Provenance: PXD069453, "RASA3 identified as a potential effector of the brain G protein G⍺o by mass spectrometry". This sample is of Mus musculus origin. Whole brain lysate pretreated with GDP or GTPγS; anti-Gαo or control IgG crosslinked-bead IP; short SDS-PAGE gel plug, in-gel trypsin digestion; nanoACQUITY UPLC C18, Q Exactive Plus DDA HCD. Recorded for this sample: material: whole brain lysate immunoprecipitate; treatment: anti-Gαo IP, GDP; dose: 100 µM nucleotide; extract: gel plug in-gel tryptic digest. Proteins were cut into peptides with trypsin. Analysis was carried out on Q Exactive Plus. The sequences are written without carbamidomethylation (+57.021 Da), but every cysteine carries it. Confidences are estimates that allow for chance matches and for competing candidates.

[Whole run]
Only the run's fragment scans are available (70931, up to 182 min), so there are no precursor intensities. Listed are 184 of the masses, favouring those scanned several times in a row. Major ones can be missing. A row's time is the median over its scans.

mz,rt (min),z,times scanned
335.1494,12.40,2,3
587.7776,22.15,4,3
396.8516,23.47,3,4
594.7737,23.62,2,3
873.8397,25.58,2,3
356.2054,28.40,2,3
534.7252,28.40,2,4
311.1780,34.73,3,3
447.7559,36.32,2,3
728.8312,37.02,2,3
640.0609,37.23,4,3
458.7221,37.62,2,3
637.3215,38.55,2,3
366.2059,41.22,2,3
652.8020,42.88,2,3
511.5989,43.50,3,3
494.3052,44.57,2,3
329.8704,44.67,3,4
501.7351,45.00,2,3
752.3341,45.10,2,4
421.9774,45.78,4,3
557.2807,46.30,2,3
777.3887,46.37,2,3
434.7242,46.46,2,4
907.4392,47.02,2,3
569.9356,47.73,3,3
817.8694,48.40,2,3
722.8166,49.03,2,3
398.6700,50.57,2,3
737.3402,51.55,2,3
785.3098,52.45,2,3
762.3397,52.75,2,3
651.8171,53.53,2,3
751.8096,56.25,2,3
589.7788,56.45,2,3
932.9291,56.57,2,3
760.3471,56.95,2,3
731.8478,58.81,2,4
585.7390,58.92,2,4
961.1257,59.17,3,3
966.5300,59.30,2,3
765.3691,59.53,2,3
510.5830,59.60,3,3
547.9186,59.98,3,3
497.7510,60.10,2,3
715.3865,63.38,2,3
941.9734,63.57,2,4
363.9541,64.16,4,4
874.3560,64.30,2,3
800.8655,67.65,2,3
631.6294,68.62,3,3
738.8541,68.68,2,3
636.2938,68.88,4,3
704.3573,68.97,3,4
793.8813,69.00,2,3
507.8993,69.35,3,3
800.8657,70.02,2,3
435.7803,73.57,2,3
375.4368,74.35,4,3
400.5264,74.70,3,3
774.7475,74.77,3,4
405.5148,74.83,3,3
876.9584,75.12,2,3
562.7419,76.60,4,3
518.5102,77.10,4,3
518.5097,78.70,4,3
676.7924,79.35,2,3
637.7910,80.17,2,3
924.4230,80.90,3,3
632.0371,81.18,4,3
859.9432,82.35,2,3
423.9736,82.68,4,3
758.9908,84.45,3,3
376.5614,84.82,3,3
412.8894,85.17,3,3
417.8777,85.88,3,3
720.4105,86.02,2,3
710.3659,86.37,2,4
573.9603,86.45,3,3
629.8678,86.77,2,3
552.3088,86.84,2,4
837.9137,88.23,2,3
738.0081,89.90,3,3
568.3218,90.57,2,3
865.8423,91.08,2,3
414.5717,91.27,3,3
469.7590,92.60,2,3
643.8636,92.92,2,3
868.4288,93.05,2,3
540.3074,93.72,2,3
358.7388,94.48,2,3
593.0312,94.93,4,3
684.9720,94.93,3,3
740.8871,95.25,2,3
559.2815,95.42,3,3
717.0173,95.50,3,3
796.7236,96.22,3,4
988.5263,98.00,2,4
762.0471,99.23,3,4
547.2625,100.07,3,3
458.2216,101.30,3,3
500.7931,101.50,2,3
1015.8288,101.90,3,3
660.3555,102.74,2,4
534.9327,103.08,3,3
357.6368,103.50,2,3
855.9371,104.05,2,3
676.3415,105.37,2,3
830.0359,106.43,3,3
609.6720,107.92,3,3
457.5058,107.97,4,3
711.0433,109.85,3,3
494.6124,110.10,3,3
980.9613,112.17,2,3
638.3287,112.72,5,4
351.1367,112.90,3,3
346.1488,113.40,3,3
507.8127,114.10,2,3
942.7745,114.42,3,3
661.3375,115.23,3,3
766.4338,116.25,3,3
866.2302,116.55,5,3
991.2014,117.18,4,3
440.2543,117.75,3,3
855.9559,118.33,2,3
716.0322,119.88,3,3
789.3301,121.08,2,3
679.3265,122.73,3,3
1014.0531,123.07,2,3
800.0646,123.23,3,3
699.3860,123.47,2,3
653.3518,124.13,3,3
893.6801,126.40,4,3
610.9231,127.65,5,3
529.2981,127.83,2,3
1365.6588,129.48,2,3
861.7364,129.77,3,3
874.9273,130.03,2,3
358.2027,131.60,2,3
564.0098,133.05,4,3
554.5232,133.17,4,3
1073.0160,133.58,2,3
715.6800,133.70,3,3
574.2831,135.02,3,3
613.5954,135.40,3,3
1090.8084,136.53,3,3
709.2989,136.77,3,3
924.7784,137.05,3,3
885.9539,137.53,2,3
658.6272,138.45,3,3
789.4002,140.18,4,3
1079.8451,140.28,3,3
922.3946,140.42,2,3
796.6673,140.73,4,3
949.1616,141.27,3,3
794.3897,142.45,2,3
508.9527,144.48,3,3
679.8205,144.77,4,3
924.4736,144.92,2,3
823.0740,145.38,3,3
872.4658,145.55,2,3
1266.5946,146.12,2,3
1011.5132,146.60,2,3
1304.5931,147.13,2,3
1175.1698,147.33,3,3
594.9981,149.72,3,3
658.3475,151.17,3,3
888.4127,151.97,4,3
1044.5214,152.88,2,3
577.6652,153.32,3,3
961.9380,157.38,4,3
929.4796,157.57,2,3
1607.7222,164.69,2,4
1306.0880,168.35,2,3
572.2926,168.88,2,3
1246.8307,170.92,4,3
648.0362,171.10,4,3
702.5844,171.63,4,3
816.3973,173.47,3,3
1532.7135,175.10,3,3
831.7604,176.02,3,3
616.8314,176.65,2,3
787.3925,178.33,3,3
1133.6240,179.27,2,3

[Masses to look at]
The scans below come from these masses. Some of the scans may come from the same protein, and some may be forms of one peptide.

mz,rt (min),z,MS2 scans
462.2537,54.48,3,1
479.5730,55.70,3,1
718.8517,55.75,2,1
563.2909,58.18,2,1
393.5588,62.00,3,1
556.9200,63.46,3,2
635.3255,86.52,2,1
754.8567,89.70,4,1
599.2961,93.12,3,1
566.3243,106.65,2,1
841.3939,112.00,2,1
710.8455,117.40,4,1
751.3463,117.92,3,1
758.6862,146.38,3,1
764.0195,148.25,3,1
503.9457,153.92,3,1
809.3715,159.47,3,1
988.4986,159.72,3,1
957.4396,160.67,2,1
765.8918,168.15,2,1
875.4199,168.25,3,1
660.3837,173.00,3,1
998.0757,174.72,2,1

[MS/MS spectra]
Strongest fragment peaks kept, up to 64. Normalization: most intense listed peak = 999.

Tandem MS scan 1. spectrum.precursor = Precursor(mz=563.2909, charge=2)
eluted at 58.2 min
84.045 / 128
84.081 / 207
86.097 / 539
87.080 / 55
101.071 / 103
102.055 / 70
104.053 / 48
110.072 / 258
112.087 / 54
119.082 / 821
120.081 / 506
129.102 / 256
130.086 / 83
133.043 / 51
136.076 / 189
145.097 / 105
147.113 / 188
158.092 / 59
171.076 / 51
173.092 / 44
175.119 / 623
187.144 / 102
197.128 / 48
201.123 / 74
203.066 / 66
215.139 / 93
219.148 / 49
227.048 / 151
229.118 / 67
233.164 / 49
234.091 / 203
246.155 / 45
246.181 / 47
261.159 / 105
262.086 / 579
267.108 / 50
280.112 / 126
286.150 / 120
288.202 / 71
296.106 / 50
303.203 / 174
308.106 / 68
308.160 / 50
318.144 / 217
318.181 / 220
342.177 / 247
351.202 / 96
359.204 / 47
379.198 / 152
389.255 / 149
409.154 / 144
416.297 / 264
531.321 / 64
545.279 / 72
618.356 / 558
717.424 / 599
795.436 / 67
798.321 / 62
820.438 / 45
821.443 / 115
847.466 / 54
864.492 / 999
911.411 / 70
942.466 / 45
Possible sequences:
1. TCFVSDLKR	high, 99%
From: Actin-related protein 10 (Actr10, Q9QZB7)
Matched peaks: {"y7+": 864.492, "y1+": 175.119, "y6+": 717.424, "b2+": 262.086, "y5+": 618.356, "imm(L/I)": 86.097, "imm(F)": 120.081, "y3+": 416.297, "imm(K-NH3)": 84.081, "a2+": 234.091, "b3+": 409.154, "internal-CF-CO": 280.112, "internal-DL-CO": 201.123, "internal-CF": 308.106, "internal-DL": 229.118, "internal-SD": 203.066, "y4+": 531.321, "y1-NH3+": 158.092, "imm(R-NH3)": 112.087, "y7-NH3+": 847.466, "imm(C(cam))": 133.043}

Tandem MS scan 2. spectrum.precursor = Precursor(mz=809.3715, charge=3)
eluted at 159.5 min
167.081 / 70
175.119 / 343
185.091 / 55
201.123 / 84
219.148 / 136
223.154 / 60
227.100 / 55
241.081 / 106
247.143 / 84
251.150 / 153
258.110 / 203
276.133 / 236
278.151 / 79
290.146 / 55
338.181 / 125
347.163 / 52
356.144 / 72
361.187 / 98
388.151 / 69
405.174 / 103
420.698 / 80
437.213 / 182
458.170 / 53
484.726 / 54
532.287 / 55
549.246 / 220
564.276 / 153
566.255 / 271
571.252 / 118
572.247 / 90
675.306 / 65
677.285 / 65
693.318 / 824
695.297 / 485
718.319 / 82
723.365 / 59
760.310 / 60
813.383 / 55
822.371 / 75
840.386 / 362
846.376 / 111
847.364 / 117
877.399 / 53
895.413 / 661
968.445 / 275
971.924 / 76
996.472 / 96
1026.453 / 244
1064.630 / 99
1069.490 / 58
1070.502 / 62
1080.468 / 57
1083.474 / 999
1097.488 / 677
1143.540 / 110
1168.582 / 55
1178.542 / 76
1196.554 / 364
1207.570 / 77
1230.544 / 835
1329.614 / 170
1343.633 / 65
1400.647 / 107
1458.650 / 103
Possible sequences:
1. HLSPEEFQEVFGMSIEEFDR	high, 99%
From: Actin-binding LIM protein 2 (Ablim2, Q8BL65)
Matched peaks: {"y9+": 1083.474, "y10+": 1230.544, "b6+": 693.318, "b9+": 1097.488, "y7+": 895.413, "y5+": 695.297, "b10+": 1196.554, "b7+": 840.386, "y1+": 175.119, "b8+": 968.445, "y4+": 566.255, "y8+": 1026.453, "internal-FQ": 276.133, "b9++": 549.246, "internal-QE": 258.110, "y3+": 437.213, "y11+": 1329.614, "b2+": 251.150, "b5+": 564.276, "internal-VF-CO": 219.148, "b3+": 338.181, "b12+": 1400.647, "internal-EFQ": 405.174, "y12+": 1458.650, "internal-VF": 247.143, "internal-LS": 201.123, "b7++": 420.698, "b10-H2O+": 1178.542, "b7-H2O+": 822.371, "internal-PEE": 356.144, "internal-SP-H2O": 167.081, "b11+": 1343.633, "y5-H2O+": 677.285, "b6-H2O+": 675.306, "a9+ isotope": 1070.502, "internal-PEEFQE": 760.310, "a2+": 223.154, "a9+": 1069.490, "b9-NH3+": 1080.468, "y2+": 290.146, "internal-SP": 185.091, "internal-PE": 227.100, "b8++": 484.726, "y7-H2O+": 877.399, "b6++": 347.163}

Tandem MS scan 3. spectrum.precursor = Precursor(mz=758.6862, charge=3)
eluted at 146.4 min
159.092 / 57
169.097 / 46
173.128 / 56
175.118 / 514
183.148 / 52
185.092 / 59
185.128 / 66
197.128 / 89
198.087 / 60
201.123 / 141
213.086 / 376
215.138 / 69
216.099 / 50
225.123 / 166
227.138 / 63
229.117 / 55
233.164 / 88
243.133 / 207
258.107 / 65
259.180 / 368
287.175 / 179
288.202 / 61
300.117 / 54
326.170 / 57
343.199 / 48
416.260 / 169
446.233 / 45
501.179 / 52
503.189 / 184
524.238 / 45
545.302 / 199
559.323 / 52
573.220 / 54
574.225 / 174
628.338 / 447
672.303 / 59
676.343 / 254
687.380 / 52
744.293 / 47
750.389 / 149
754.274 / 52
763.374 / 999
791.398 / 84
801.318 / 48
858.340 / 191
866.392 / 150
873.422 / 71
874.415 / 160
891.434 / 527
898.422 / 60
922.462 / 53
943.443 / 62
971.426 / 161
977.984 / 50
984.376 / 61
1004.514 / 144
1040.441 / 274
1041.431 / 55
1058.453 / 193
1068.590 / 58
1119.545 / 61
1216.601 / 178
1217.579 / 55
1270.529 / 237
Possible sequences:
1. [Delta:H(2)C(2)]-IFCCHGGLSPDLQSMEQIR	medium, 80%
2. something unlisted	very low, 20%
From: Serine/threonine-protein phosphatase PP1-alpha catalytic subunit (Ppp1ca, P62137) (or a close relative), if the peptide is right
Matched peaks: {"y6+": 763.374, "y7+": 891.434, "y1+": 175.118, "internal-PD": 213.086, "a2+": 259.180, "b9-H2O+": 1040.441, "y5+": 676.343, "b11+": 1270.529, "y4+": 545.302, "b9+": 1058.453, "b7+": 858.340, "b2+": 287.175, "y10+": 1216.601, "y3+": 416.260, "b8+": 971.426, "y7-NH3+": 874.415, "y8+": 1004.514, "internal-LS": 201.123, "y7-H2O+": 873.422, "internal-EQ": 258.107, "y9+": 1119.545, "y2+": 288.202, "internal-QS-H2O": 198.087, "internal-SP": 185.092, "internal-PDLQSM": 672.303, "internal-PDL": 326.170, "internal-LS-CO": 173.128, "internal-DL": 229.117, "internal-SPD": 300.117, "internal-QS": 216.099, "b6+": 801.318, "b5+": 744.293}

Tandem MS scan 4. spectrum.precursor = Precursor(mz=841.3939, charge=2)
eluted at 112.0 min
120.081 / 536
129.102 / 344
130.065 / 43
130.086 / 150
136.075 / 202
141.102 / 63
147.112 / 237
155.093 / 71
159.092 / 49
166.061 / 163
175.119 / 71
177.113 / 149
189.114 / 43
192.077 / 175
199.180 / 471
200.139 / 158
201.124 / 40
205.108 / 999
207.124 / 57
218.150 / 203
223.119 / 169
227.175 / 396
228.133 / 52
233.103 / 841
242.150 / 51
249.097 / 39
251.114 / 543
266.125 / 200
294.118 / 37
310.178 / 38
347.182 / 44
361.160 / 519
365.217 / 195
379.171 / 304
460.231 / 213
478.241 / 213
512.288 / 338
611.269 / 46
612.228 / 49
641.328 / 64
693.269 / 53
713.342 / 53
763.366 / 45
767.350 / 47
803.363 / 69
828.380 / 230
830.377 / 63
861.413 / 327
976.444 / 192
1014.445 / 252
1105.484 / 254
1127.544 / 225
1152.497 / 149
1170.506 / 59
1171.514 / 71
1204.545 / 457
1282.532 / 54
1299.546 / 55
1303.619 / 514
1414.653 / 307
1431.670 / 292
Possible sequences:
1. [Acetyl]-AHQVVEDGYEFFAK	medium, 75%
2. something unlisted	very low, 25%
From: Serine/threonine-protein phosphatase PP1-alpha catalytic subunit (Ppp1ca, P62137) (or a close relative), if the peptide is right
Matched peaks: {"b2-H2O+": 233.103, "b2+": 251.114, "imm(F)": 120.081, "b3-H2O+": 361.160, "y11+": 1303.619, "y10+": 1204.545, "y1-H2O+": 129.102, "y4+": 512.288, "y7+": 861.413, "y12-NH3+": 1414.653, "b3+": 379.171, "y12+": 1431.670, "y9+": 1105.484, "y1+": 147.112, "b4-H2O+": 460.231, "b4+": 478.241, "y2+": 218.150, "imm(Y)": 136.075, "internal-HQ": 266.125, "y3+": 365.217, "y8+": 976.444, "a2+": 223.119, "y2-H2O+": 200.139, "y1-NH3+": 130.086, "b10-H2O+": 1152.497, "b10+ isotope": 1171.514, "b7-H2O+": 803.363, "y5+": 641.328, "b10+": 1170.506, "internal-QV": 228.133, "y2-NH3+": 201.124}

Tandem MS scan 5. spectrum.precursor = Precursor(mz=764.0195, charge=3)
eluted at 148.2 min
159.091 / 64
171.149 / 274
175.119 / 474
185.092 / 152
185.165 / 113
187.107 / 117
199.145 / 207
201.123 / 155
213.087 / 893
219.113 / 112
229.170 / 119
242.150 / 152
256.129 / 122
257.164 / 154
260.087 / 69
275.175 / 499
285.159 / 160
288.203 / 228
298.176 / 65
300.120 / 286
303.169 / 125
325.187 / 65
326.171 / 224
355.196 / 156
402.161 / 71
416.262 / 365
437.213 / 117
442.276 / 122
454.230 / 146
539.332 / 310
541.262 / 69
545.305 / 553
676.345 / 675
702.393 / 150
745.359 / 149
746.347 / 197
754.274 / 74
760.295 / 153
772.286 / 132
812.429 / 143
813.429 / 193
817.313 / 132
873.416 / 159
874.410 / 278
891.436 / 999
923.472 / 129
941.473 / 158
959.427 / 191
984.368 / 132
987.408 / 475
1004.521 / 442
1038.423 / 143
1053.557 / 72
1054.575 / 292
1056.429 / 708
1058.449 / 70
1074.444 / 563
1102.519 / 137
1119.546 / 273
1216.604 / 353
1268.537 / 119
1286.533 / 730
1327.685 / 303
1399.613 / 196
Possible sequences:
1. [Acetyl]-IFCCHGGLSPDLQSMEQIR	medium, 75%
2. something unlisted	very low, 25%
From: Serine/threonine-protein phosphatase PP1-alpha catalytic subunit (Ppp1ca, P62137) (or a close relative), if the peptide is right
Matched peaks: {"y7+": 891.436, "internal-PD": 213.087, "b11+": 1286.533, "y5+": 676.345, "b9+": 1074.444, "y4+": 545.305, "a2+": 275.175, "y1+": 175.119, "y8+": 1004.521, "y3+": 416.262, "y10+": 1216.604, "internal-SPD": 300.120, "y7-NH3+": 874.410, "y9+": 1119.546, "y2+": 288.203, "internal-PDL": 326.171, "y6-NH3+": 746.347, "b12+": 1399.613, "b2-H2O+": 285.159, "internal-GLSP": 355.196, "internal-LS": 201.123, "b5+": 760.295, "internal-SP": 185.092, "internal-LQ": 242.150, "internal-PDLQ": 454.230, "y9-NH3+": 1102.519, "b6+": 817.313, "b2+": 303.169, "y7-H2O++": 437.213, "internal-PDLQS": 541.262, "internal-LSP": 298.176}

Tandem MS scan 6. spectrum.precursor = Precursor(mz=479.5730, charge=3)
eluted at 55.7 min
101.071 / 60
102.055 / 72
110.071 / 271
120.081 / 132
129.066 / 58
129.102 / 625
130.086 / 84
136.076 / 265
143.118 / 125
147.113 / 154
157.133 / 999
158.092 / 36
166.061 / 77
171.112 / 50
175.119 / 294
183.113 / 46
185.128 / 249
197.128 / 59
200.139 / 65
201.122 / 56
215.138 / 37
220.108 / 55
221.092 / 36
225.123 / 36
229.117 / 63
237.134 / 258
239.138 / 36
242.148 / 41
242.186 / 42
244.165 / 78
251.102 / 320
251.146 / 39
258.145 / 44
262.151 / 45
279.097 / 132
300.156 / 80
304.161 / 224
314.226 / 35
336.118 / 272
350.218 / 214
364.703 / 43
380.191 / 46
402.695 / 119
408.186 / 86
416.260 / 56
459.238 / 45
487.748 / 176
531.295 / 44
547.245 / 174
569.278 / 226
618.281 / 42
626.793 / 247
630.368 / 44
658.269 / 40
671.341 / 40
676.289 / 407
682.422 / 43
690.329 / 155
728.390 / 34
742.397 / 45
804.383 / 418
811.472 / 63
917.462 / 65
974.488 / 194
Possible sequences:
1. ALDYGLKENEER	high, 99%
From: Spire type actin nucleation factor 1 (Spire1, A0A5H1ZRL1)
Matched peaks: {"a2+": 157.133, "y6+": 804.383, "y5+": 676.289, "internal-DY-CO": 251.102, "y1+": 175.119, "internal-DYG": 336.118, "imm(Y)": 136.076, "b2+": 185.128, "y10++": 626.793, "y9++": 569.278, "y2+": 304.161, "y8+": 974.488, "y8++": 487.748, "y4+": 547.245, "internal-DY": 279.097, "internal-GL-CO": 143.118, "y6++": 402.695, "b3+": 300.156, "imm(E)": 102.055, "y7+": 917.462, "internal-LD": 229.117, "internal-LD-CO": 201.122, "internal-GL": 171.112, "y7++": 459.238, "internal-KE": 258.145, "y10-NH3++": 618.281, "internal-LK": 242.186, "internal-YG": 221.092, "y1-NH3+": 158.092}

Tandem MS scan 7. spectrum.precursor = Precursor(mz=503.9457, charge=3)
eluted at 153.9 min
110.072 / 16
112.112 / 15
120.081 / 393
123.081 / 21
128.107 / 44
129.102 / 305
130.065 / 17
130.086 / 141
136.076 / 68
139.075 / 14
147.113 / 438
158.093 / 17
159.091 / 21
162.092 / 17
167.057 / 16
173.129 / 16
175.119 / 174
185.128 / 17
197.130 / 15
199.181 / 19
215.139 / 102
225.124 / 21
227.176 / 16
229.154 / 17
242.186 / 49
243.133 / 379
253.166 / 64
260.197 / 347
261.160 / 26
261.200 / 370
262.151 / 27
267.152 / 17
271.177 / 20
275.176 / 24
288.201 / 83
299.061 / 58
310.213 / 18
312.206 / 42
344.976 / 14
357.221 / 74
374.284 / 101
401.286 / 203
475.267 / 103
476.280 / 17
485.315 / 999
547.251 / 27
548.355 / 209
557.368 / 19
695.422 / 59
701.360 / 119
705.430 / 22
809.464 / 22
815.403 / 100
Possible sequences:
1. [Acetyl]-IRYPENFFLLR	low, 55%
2. something unlisted	low, 45%
From: Serine/threonine-protein phosphatase PP1-alpha catalytic subunit (Ppp1ca, P62137), if the peptide is right
Matched peaks: {"imm(F)": 120.081, "y4+": 548.355, "y3+": 401.286, "y1+": 175.119, "b5+": 701.360, "b3+": 475.267, "b6+": 815.403, "y2+": 288.201, "imm(Y)": 136.076, "y5+": 695.422, "a1+": 128.107, "y6+": 809.464, "y2-NH3+": 271.177, "y1-NH3+": 158.093}

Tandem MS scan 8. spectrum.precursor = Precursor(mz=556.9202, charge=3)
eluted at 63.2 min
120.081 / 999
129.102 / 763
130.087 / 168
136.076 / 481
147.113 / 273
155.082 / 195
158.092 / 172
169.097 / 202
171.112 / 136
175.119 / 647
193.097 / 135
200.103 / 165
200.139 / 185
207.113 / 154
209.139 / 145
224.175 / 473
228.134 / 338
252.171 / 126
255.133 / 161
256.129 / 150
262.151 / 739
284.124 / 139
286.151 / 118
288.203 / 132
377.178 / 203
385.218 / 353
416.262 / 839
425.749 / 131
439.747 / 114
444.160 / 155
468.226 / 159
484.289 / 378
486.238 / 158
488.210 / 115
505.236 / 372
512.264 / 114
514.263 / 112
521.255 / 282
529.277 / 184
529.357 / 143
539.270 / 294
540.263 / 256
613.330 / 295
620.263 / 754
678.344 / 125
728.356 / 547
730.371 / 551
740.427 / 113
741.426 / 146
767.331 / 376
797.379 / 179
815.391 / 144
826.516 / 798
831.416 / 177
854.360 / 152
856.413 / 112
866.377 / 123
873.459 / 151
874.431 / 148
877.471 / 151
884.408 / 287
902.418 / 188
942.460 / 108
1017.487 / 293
Possible sequences:
1. RLDVEDSSFDQDSR	high, 99%
From: Actin-binding LIM protein 2 (Ablim2, Q8BL65)
Matched peaks: {"imm(F)": 120.081, "y5+": 620.263, "y2+": 262.151, "y1+": 175.119, "b6+": 728.356, "b4+": 484.289, "y6+": 767.331, "y4+": 505.236, "b3+": 385.218, "b5+": 613.330, "b8-H2O+": 884.408, "y3+": 377.178, "b8+": 902.418, "b7-H2O+": 797.379, "y1-NH3+": 158.092, "y7+": 854.360, "a8+": 874.431, "b7+": 815.391, "y4-NH3+": 488.210}

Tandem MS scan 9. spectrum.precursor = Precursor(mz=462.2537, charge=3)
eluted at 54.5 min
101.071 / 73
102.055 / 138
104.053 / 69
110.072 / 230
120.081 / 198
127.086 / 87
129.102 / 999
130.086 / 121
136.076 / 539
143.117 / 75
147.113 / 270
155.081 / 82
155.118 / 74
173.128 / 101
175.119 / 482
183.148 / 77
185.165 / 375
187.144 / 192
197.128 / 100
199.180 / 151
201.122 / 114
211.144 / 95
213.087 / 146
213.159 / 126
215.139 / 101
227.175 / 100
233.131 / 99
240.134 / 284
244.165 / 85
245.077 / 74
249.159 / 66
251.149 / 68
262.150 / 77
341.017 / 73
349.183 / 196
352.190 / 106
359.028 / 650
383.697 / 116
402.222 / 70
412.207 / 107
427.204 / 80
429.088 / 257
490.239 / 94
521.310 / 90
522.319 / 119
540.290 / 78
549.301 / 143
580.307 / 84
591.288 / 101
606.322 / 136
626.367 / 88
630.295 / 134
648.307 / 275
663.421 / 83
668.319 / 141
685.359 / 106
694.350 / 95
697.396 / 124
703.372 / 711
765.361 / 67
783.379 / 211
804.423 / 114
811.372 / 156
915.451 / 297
Possible sequences:
1. VLEKPDPGSLSSR	high, 99%
From: Brain-enriched guanylate kinase-associated (Begain, A0A1B0GT88)
Matched peaks: {"y7+": 703.372, "y1+": 175.119, "a2+": 185.165, "y9+": 915.451, "y3+": 349.183, "y5+": 549.301, "imm(E)": 102.055, "y6+": 606.322, "b2+": 213.159, "y7-H2O+": 685.359, "y7++": 352.190, "y2+": 262.150}

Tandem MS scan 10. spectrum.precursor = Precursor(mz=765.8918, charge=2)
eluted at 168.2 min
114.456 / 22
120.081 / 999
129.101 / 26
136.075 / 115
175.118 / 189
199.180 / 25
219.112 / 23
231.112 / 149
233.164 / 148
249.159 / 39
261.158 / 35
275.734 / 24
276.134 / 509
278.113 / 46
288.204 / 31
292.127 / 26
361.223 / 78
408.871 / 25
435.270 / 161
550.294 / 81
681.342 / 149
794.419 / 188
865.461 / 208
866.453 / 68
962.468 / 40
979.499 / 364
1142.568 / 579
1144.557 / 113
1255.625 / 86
Possible sequences:
1. GAFIYNALMDFIR	high, 99%
From: Threonine--tRNA ligase 2, cytoplasmic (Tars3, Q8BLY2)
Matched peaks: {"imm(F)": 120.081, "y9+": 1142.568, "b3+": 276.134, "y8+": 979.499, "y7+": 865.461, "y1+": 175.118, "y6+": 794.419, "y3+": 435.270, "y5+": 681.342, "internal-FI-CO": 233.164, "imm(Y)": 136.075, "y4+": 550.294, "internal-YN": 278.113, "y8-NH3+": 962.468, "internal-FI": 261.158, "y2+": 288.204, "internal-AF": 219.112}

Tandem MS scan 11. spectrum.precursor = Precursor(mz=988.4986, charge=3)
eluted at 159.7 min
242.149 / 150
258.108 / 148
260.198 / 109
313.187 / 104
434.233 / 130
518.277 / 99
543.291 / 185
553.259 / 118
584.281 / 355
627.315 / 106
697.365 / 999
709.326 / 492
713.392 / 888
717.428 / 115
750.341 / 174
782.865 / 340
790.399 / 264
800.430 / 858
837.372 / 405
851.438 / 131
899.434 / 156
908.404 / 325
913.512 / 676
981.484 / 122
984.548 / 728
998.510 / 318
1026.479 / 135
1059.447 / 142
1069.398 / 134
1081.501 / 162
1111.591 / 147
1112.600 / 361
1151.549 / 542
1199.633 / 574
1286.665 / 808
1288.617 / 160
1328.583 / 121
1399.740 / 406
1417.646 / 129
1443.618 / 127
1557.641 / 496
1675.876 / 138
Possible sequences:
1. [Gln->pyro-Glu]-QLAQEAHNIYHEFLSSQALSPVNIDR	fairly high, 90%
From: Regulator of G-protein signaling 14 (Rgs14, P97492)
Matched peaks: {"y6+": 713.392, "y7+": 800.430, "y12+": 1286.665, "y9+": 984.548, "y8+": 913.512, "y11+": 1199.633, "b10+": 1151.549, "b12++": 709.326, "y13+": 1399.740, "y10+": 1112.600, "b13++": 782.865, "b11+": 1288.617, "internal-QE": 258.108, "y15+": 1675.876, "b12+": 1417.646, "b5+": 553.259, "internal-LAQ": 313.187}
Probable co-eluting peptide: HFADLLPGFLQAVNDSCYQNDDSVLK [z=3] - y2+ 260.198, b5+ 584.281, b6+ 697.365, b8+ 851.438, b9+ 998.510, b10+ 1111.591, y11+ 1328.583, y13+ 1557.641

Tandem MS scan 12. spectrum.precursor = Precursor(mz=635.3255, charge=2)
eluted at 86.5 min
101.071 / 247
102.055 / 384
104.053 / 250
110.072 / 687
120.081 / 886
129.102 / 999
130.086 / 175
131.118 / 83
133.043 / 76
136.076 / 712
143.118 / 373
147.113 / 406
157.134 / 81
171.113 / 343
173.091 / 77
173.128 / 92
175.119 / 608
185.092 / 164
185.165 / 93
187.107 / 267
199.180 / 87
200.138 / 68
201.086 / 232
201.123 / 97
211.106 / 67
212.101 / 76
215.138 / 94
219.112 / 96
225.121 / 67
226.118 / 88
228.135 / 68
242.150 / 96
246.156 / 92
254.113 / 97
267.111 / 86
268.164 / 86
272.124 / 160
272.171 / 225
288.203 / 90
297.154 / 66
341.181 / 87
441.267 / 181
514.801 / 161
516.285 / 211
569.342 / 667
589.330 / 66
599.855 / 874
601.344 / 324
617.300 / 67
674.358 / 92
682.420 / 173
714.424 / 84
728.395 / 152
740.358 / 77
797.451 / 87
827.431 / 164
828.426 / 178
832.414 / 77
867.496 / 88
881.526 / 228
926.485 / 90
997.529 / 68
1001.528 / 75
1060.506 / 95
Possible sequences:
1. EAAAEDIPSLPR selected as M+1	high, 99%
From: Phospholipase D2 (Pld2, P97813)
Matched peaks: {"y5+": 569.342, "y1+": 175.119, "a1+": 102.055, "b2+": 201.086, "y2+": 272.171, "y6+": 682.420, "b3+": 272.124, "b3-H2O+": 254.113, "y8+": 926.485, "y7+": 797.451, "a2+": 173.091, "y9+": 997.529}

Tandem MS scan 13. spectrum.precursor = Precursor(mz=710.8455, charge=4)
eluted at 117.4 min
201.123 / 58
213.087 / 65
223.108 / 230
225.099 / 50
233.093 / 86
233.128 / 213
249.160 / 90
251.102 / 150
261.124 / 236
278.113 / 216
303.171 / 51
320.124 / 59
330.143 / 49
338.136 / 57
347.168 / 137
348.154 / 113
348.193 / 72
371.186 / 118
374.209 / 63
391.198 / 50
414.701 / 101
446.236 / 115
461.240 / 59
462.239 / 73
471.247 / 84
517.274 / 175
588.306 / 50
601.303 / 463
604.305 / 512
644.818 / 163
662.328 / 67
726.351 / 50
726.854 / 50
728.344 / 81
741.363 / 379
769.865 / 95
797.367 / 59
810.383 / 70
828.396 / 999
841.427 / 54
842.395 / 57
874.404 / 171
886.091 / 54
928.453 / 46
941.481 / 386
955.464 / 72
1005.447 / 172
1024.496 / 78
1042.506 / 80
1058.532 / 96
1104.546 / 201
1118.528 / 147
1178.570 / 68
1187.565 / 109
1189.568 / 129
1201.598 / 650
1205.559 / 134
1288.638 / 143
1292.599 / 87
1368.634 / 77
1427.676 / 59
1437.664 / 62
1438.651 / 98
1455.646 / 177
Possible sequences:
1. AIYNIDRPDMISYSPYISHSAVGDR	high, 99%
From: Actin-binding LIM protein 2 (Ablim2, Q8BL65)
Matched peaks: {"y8+": 828.396, "y11+": 1201.598, "y6+": 604.305, "y11++": 601.303, "y9+": 941.481, "y7+": 741.363, "internal-PY": 261.124, "internal-SY-CO": 223.108, "internal-YN": 278.113, "internal-PY-CO": 233.128, "y10+": 1104.546, "y5+": 517.274, "y12++": 644.818, "internal-SY": 251.102, "y12+": 1288.638, "y3+": 347.168, "b10+": 1189.568, "y7++": 371.186, "y4+": 446.236, "internal-YSP": 348.154, "y8++": 414.701, "b9+": 1058.532, "y14++": 769.865, "internal-SY-H2O": 233.093, "y9++": 471.247, "b4+": 462.239, "b3+": 348.193, "y8-H2O+": 810.383, "internal-PD": 213.087, "internal-PYI": 374.209, "internal-SYS-H2O": 320.124, "internal-SPYI": 461.240, "internal-IS": 201.123, "internal-SYS": 338.136, "y23+++": 886.091, "y13++ isotope": 726.854, "internal-SH": 225.099, "internal-IYN": 391.198, "y13++": 726.351, "y3-NH3+": 330.143}

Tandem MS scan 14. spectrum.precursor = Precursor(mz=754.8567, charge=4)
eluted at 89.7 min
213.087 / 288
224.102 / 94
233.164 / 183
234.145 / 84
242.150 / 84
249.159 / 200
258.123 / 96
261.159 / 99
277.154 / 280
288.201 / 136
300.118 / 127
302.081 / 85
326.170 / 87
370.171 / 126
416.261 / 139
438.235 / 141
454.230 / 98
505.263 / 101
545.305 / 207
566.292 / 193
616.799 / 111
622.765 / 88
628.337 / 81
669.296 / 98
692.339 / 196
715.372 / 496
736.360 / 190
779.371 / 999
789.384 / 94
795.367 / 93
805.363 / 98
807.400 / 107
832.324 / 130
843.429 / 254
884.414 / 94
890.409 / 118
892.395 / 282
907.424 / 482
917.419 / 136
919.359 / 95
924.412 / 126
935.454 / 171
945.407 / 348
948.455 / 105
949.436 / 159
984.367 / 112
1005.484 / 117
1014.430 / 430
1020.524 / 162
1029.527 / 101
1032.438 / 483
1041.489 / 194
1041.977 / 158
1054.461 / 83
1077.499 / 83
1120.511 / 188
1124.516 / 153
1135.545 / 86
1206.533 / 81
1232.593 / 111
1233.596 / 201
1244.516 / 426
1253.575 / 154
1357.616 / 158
Possible sequences:
1. GPSQPPTAAQPSGPVNMEETRPEGGYFSK	fairly high, 90%
From: PALM2-AKAP2 fusion protein (Pakap, O54931)
Matched peaks: {"y19++": 1041.489, "b8+": 736.360, "b10+": 935.454, "y17++": 949.436, "y11-NH3+": 1253.575, "b4+": 370.171, "b9+": 807.400, "b9-H2O+": 789.384, "b3-H2O+": 224.102, "y8+": 884.414, "y2+": 234.145}
Probable co-eluting peptide: IFCCHGGLSPDLQSM[Oxidation]EQIR [z=3] - b2+ 261.159, y2+ 288.201, y3+ 416.261, y4+ 545.305, y5+ 692.339, y6+ 779.371, b7+ 832.324, y7+ 907.424, b8+ 945.407, b9+ 1032.438, y9+ 1135.545, y10+ 1232.593, b11+ 1244.516

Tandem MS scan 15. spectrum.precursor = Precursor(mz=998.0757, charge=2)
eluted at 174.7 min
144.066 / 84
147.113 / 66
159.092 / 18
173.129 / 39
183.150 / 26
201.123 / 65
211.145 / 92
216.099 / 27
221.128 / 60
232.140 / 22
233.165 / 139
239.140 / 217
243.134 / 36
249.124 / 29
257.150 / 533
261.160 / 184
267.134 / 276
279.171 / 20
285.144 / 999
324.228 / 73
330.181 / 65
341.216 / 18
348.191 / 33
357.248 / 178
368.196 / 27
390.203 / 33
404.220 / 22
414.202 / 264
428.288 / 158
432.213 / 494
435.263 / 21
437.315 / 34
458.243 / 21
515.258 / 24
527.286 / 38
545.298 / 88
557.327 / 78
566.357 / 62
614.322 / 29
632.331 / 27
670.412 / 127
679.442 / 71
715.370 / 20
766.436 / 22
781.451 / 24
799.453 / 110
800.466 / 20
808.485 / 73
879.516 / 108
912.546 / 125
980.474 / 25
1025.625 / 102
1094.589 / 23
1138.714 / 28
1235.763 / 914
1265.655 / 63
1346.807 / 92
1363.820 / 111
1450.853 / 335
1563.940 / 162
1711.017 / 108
Possible sequences:
1. [Acetyl]-EIFLSQPILLELEAPLK	medium, 75%
2. something unlisted	very low, 25%
From: Serine/threonine-protein phosphatase PP1-alpha catalytic subunit (Ppp1ca, P62137) (or a close relative), if the peptide is right
Matched peaks: {"b2+": 285.144, "y11+": 1235.763, "a2+": 257.150, "b3+": 432.213, "y13+": 1450.853, "b2-H2O+": 267.134, "b3-H2O+": 414.202, "internal-IF": 261.160, "y3+": 357.248, "y14+": 1563.940, "y4+": 428.288, "internal-IF-CO": 233.165, "y6+": 670.412, "y8+": 912.546, "y12+": 1363.820, "y7+": 799.453, "y15+": 1711.017, "y9+": 1025.625, "y12-NH3+": 1346.807, "internal-PI": 211.145, "b4+": 545.298, "a1+": 144.066, "y5+": 557.327, "internal-PIL": 324.228, "internal-PILLEL": 679.442, "y1+": 147.113, "internal-LS": 201.123, "internal-FLS-H2O": 330.181, "internal-PILLE": 566.357, "internal-LS-CO": 173.129, "b4-H2O+": 527.286, "internal-LE": 243.134, "internal-PILL": 437.315, "internal-FLS": 348.191, "b5-H2O+": 614.322, "y10+": 1138.714, "b5+": 632.331, "internal-SQ": 216.099, "internal-PI-CO": 183.150, "y7-H2O+": 781.451, "a3+": 404.220}

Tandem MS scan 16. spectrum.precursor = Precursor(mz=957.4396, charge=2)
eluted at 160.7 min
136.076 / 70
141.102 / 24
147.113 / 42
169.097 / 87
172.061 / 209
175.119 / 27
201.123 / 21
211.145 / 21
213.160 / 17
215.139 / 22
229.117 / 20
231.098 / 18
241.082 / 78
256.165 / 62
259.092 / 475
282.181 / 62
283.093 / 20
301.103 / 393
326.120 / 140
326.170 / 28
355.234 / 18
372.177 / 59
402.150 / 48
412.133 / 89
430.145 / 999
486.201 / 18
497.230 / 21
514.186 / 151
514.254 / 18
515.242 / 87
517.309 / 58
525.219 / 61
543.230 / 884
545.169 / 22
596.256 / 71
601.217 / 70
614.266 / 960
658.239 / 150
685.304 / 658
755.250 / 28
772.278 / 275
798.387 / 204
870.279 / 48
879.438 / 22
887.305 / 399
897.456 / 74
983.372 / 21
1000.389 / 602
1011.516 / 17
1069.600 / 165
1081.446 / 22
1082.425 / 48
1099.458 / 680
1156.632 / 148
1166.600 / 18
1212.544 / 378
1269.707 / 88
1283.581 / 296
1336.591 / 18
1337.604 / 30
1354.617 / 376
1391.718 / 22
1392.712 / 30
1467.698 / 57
Possible sequences: unidentified

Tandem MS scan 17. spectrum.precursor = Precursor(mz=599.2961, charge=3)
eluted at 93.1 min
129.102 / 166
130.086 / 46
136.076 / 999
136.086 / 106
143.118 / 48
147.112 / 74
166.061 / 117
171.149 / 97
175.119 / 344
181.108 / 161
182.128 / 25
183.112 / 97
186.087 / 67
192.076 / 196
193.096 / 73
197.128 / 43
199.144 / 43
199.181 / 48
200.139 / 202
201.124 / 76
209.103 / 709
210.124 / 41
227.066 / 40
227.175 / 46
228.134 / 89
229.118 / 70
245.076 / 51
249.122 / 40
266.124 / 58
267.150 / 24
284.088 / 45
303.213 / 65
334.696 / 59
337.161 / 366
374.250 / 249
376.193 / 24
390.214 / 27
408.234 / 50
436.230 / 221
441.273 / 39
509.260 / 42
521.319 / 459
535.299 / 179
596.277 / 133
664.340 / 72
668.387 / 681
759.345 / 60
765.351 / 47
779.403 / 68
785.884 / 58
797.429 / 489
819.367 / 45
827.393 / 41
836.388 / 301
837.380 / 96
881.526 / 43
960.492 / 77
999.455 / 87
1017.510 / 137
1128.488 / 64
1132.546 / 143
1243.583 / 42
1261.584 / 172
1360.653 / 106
Possible sequences:
1. AHQVVEDGYEFFAKR	high, 99%
From: Serine/threonine-protein phosphatase PP1-alpha catalytic subunit (Ppp1ca, P62137) (or a close relative)
Matched peaks: {"imm(Y)": 136.076, "b2+": 209.103, "y5+": 668.387, "y6+": 797.429, "y4+": 521.319, "b3+": 337.161, "y1+": 175.119, "b8+": 836.388, "y3+": 374.250, "b4+": 436.230, "internal-AK": 200.139, "b5+": 535.299, "y10+": 1261.584, "a2+": 181.108, "y9+": 1132.546, "y8+": 1017.510, "y11+": 1360.653, "internal-VV-CO": 171.149, "internal-QV": 228.134, "b9+": 999.455, "y7+": 960.492, "internal-VE-CO": 201.124, "b6+": 664.340, "internal-VE": 229.118, "y2+": 303.213, "b10+": 1128.488, "y5++": 334.696, "internal-HQ": 266.124, "y13-NH3++": 785.884, "internal-ED": 245.076, "a4+": 408.234, "b8-NH3+": 819.367, "internal-VV": 199.144, "y10-H2O+": 1243.583, "y8++": 509.260, "internal-ED-H2O": 227.066, "y6-H2O++": 390.214}

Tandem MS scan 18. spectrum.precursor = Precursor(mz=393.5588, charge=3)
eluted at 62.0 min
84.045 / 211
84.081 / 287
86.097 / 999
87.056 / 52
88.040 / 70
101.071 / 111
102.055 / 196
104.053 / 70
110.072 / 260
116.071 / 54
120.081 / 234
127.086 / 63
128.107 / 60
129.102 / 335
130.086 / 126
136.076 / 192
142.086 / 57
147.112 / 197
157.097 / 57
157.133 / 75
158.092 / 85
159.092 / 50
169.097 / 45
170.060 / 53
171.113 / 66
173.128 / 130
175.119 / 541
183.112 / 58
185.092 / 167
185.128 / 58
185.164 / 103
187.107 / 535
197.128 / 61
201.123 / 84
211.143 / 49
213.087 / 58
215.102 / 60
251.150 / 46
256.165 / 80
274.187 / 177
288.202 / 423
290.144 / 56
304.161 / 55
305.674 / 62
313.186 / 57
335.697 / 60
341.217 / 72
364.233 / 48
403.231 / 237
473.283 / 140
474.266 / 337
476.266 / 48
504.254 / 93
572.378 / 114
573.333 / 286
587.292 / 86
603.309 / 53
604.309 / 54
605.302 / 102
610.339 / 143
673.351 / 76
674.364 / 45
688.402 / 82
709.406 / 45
Possible sequences:
1. DVGVVVHGVAAR	medium, 75%
2. something unlisted	very low, 25%
From: Phospholipase D2 (Pld2, P97813), if the peptide is right
Matched peaks: {"y1+": 175.119, "a2+": 187.107, "imm(H)": 110.072, "y6+": 610.339, "y5+": 473.283, "y1-NH3+": 158.092, "internal-VGV": 256.165, "a1+": 88.040, "y6++": 305.674, "b2+": 215.102, "y7+": 709.406}
Probable co-eluting peptide: IVQMTEAEVR [z=3] - y2+ 274.187, b3+ 341.217, y3+ 403.231, y4+ 474.266, y5+ 603.309

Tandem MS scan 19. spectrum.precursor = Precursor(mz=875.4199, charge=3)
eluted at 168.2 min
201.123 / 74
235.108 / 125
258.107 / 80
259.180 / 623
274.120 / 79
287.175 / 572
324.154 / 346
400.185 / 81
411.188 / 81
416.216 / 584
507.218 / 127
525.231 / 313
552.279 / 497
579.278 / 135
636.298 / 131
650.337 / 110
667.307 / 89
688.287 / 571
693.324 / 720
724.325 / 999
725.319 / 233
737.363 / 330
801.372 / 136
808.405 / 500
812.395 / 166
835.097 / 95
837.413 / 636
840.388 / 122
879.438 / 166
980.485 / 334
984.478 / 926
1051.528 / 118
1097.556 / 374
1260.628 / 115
Possible sequences:
1. [Delta:H(2)C(2)]-LFEYGGFPPESNYLFLGDYVDR	fairly high, 90%
From: Serine/threonine-protein phosphatase PP1-alpha catalytic subunit (Ppp1ca, P62137) (or a close relative)
Matched peaks: {"y6+": 724.325, "y8+": 984.478, "b6+": 693.324, "y7+": 837.413, "a2+": 259.180, "b3+": 416.216, "b2+": 287.175, "y4+": 552.279, "y9+": 1097.556, "internal-PPE": 324.154, "internal-PPESN": 525.231, "a7+": 812.395, "b4+": 579.278, "b5+": 636.298, "b7+": 840.388, "y10+": 1260.628, "y5+": 667.307, "internal-PPES": 411.188}

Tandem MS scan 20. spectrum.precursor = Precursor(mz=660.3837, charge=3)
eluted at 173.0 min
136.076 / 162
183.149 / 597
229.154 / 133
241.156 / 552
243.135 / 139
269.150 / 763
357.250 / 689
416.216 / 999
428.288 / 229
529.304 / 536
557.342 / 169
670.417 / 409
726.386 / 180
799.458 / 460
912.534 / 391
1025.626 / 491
Possible sequences:
1. [Delta:H(2)C(2)]-EIFLSQPILLELEAPLK	fairly high, 90%
From: Serine/threonine-protein phosphatase PP1-alpha catalytic subunit (Ppp1ca, P62137) (or a close relative)
Matched peaks: {"b3+": 416.216, "b2+": 269.150, "y3+": 357.250, "a2+": 241.156, "b4+": 529.304, "y9+": 1025.626, "y7+": 799.458, "y6+": 670.417, "y4+": 428.288, "b6-H2O+": 726.386, "internal-LE": 243.135}

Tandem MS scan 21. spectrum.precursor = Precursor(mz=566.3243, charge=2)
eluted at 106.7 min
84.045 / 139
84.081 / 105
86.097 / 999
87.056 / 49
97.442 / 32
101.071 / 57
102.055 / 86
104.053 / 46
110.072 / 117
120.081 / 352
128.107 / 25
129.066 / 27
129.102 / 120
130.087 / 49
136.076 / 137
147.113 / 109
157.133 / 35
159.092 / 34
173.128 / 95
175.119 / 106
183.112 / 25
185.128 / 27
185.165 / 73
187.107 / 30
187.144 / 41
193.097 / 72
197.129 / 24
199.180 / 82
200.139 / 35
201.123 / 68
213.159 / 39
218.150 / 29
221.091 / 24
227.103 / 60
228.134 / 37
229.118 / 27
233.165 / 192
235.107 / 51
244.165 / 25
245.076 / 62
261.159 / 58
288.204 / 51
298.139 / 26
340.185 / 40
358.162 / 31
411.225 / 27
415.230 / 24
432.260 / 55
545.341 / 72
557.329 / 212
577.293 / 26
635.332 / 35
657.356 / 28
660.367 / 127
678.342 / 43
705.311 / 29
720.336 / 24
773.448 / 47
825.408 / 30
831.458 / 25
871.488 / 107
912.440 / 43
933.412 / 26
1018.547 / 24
Possible sequences:
1. LFSNIPEIAK	high, 99%
From: Pleckstrin homology domain-containing family G member 5 (Plekhg5, Q66T02)
Matched peaks: {"imm(L/I)": 86.097, "imm(F)": 120.081, "y5+": 557.329, "a2+": 233.165, "imm(E-H2O)": 84.045, "y1-H2O+": 129.102, "y1+": 147.113, "y8+": 871.488, "imm(K-NH3)": 84.081, "imm(E)": 102.055, "y2-NH3+": 201.123, "internal-PE": 227.103, "b2+": 261.159, "internal-FS": 235.107, "y1-NH3+": 130.087, "imm(N)": 87.056, "internal-IPE": 340.185, "internal-NI": 228.134, "internal-IA-CO": 157.133, "y2-H2O+": 200.139, "y2+": 218.150, "internal-PEIA": 411.225, "internal-IA": 185.128, "y9+": 1018.547}

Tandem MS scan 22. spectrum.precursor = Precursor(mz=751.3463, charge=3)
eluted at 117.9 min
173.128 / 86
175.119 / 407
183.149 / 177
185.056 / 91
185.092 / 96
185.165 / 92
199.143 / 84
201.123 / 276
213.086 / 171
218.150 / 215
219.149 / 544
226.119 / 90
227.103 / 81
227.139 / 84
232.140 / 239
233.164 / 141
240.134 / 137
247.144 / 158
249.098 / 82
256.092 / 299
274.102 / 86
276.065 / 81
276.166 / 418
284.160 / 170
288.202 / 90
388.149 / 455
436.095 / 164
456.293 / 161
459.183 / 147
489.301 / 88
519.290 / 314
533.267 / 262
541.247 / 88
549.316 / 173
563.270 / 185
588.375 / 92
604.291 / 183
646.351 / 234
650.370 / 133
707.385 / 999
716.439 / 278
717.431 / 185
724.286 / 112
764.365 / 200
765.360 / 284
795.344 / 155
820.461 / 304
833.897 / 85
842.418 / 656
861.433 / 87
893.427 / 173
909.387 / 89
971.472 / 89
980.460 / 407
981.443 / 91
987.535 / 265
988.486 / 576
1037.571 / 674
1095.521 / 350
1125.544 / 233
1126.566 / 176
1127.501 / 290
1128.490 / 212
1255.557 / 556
Possible sequences: none found

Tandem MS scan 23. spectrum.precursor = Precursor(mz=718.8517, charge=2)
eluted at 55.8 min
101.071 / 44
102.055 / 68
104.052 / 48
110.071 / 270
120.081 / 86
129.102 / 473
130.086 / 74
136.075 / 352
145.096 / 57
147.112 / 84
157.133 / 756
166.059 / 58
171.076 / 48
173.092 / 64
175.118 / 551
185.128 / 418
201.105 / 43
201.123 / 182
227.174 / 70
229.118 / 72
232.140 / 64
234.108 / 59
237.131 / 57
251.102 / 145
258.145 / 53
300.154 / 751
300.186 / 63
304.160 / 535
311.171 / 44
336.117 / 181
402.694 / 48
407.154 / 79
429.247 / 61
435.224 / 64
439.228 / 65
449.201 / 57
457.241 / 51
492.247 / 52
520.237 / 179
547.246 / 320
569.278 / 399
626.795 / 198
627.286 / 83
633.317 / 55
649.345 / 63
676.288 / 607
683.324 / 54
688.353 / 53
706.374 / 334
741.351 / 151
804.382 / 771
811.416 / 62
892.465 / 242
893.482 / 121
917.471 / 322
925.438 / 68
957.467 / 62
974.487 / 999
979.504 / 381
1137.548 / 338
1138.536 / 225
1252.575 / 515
Same neutral mass as scan 6, at another charge and at about the same time. Shared peaks include that scan's y4+, y5+, y6+, y6++, y7+, y8+, y9++ and y10++.
Possible sequences:
1. ALDYGLKENEER	high, 99%
From: Spire type actin nucleation factor 1 (Spire1, A0A5H1ZRL1)
Matched peaks: {"y8+": 974.487, "y6+": 804.382, "a2+": 157.133, "b3+": 300.154, "y5+": 676.288, "y1+": 175.118, "y2+": 304.160, "y10+": 1252.575, "b2+": 185.128, "y9++": 569.278, "imm(Y)": 136.075, "y9+": 1137.548, "y7+": 917.471, "y4+": 547.246, "y10++": 626.795, "internal-LD-CO": 201.123, "internal-DYG": 336.117, "b5+": 520.237, "internal-LD": 229.118, "imm(E)": 102.055, "y8-NH3+": 957.467, "internal-LDYG": 449.201, "b6+": 633.317, "internal-KE": 258.145, "a5+": 492.247, "y6++": 402.694}
Probable co-eluting peptide: ATGGGLSSVGGGSSTIK [z=2] - y1+ 147.112, b2+ 173.092, b6+ 457.241, y7+ 649.345, y8+ 706.374, y10+ 892.465, y11+ 979.504

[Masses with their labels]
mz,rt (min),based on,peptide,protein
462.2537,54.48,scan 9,VLEKPDPGSLSSR,Begain
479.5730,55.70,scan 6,ALDYGLKENEER,Spire1
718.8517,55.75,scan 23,ALDYGLKENEER,Spire1
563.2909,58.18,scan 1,TCFVSDLKR,Actr10
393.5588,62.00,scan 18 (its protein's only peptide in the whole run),DVGVVVHGVAAR (uncertain),"Pld2, if the peptide is right (rests on one peptide)"
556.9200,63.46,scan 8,RLDVEDSSFDQDSR,Ablim2
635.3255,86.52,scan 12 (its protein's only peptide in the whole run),EAAAEDIPSLPR selected as M+1,Pld2 (rests on one peptide)
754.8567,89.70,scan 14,GPSQPPTAAQPSGPVNMEETRPEGGYFSK,Pakap
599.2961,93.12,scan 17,AHQVVEDGYEFFAKR,Ppp1ca (or a close relative)
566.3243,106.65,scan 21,LFSNIPEIAK,Plekhg5
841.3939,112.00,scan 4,[Acetyl]-AHQVVEDGYEFFAK (uncertain),"Ppp1ca (or a close relative), if the peptide is right"
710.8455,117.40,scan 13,AIYNIDRPDMISYSPYISHSAVGDR,Ablim2
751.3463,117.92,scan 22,no label,-
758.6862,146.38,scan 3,[Delta:H(2)C(2)]-IFCCHGGLSPDLQSMEQIR (uncertain),"Ppp1ca (or a close relative), if the peptide is right"
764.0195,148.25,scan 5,[Acetyl]-IFCCHGGLSPDLQSMEQIR (uncertain),"Ppp1ca (or a close relative), if the peptide is right"
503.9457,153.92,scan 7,[Acetyl]-IRYPENFFLLR (uncertain),"Ppp1ca, if the peptide is right"
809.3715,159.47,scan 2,HLSPEEFQEVFGMSIEEFDR,Ablim2
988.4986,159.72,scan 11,[Gln->pyro-Glu]-QLAQEAHNIYHEFLSSQALSPVNIDR,Rgs14
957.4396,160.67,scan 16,no label,-
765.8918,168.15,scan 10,GAFIYNALMDFIR,Tars3
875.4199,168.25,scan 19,[Delta:H(2)C(2)]-LFEYGGFPPESNYLFLGDYVDR,Ppp1ca (or a close relative)
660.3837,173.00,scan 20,[Delta:H(2)C(2)]-EIFLSQPILLELEAPLK,Ppp1ca (or a close relative)
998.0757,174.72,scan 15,[Acetyl]-EIFLSQPILLELEAPLK (uncertain),"Ppp1ca (or a close relative), if the peptide is right"

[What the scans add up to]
- Scans 2, 8 and 13: 3 peptides of Actin-binding LIM protein 2 (Ablim2, Q8BL65). These scans cover residues 321-345, 446-459 and 577-596 of its 612 residues.
- Scans 17, 19 and 20: 3 peptides of Serine/threonine-protein phosphatase PP1-alpha catalytic subunit (Ppp1ca, P62137). These scans cover residues 44-60, 75-96 and 247-261 of its 330 residues. Each could also come from a close relative. Scans 3, 4, 5, 7 and 15 may belong here too.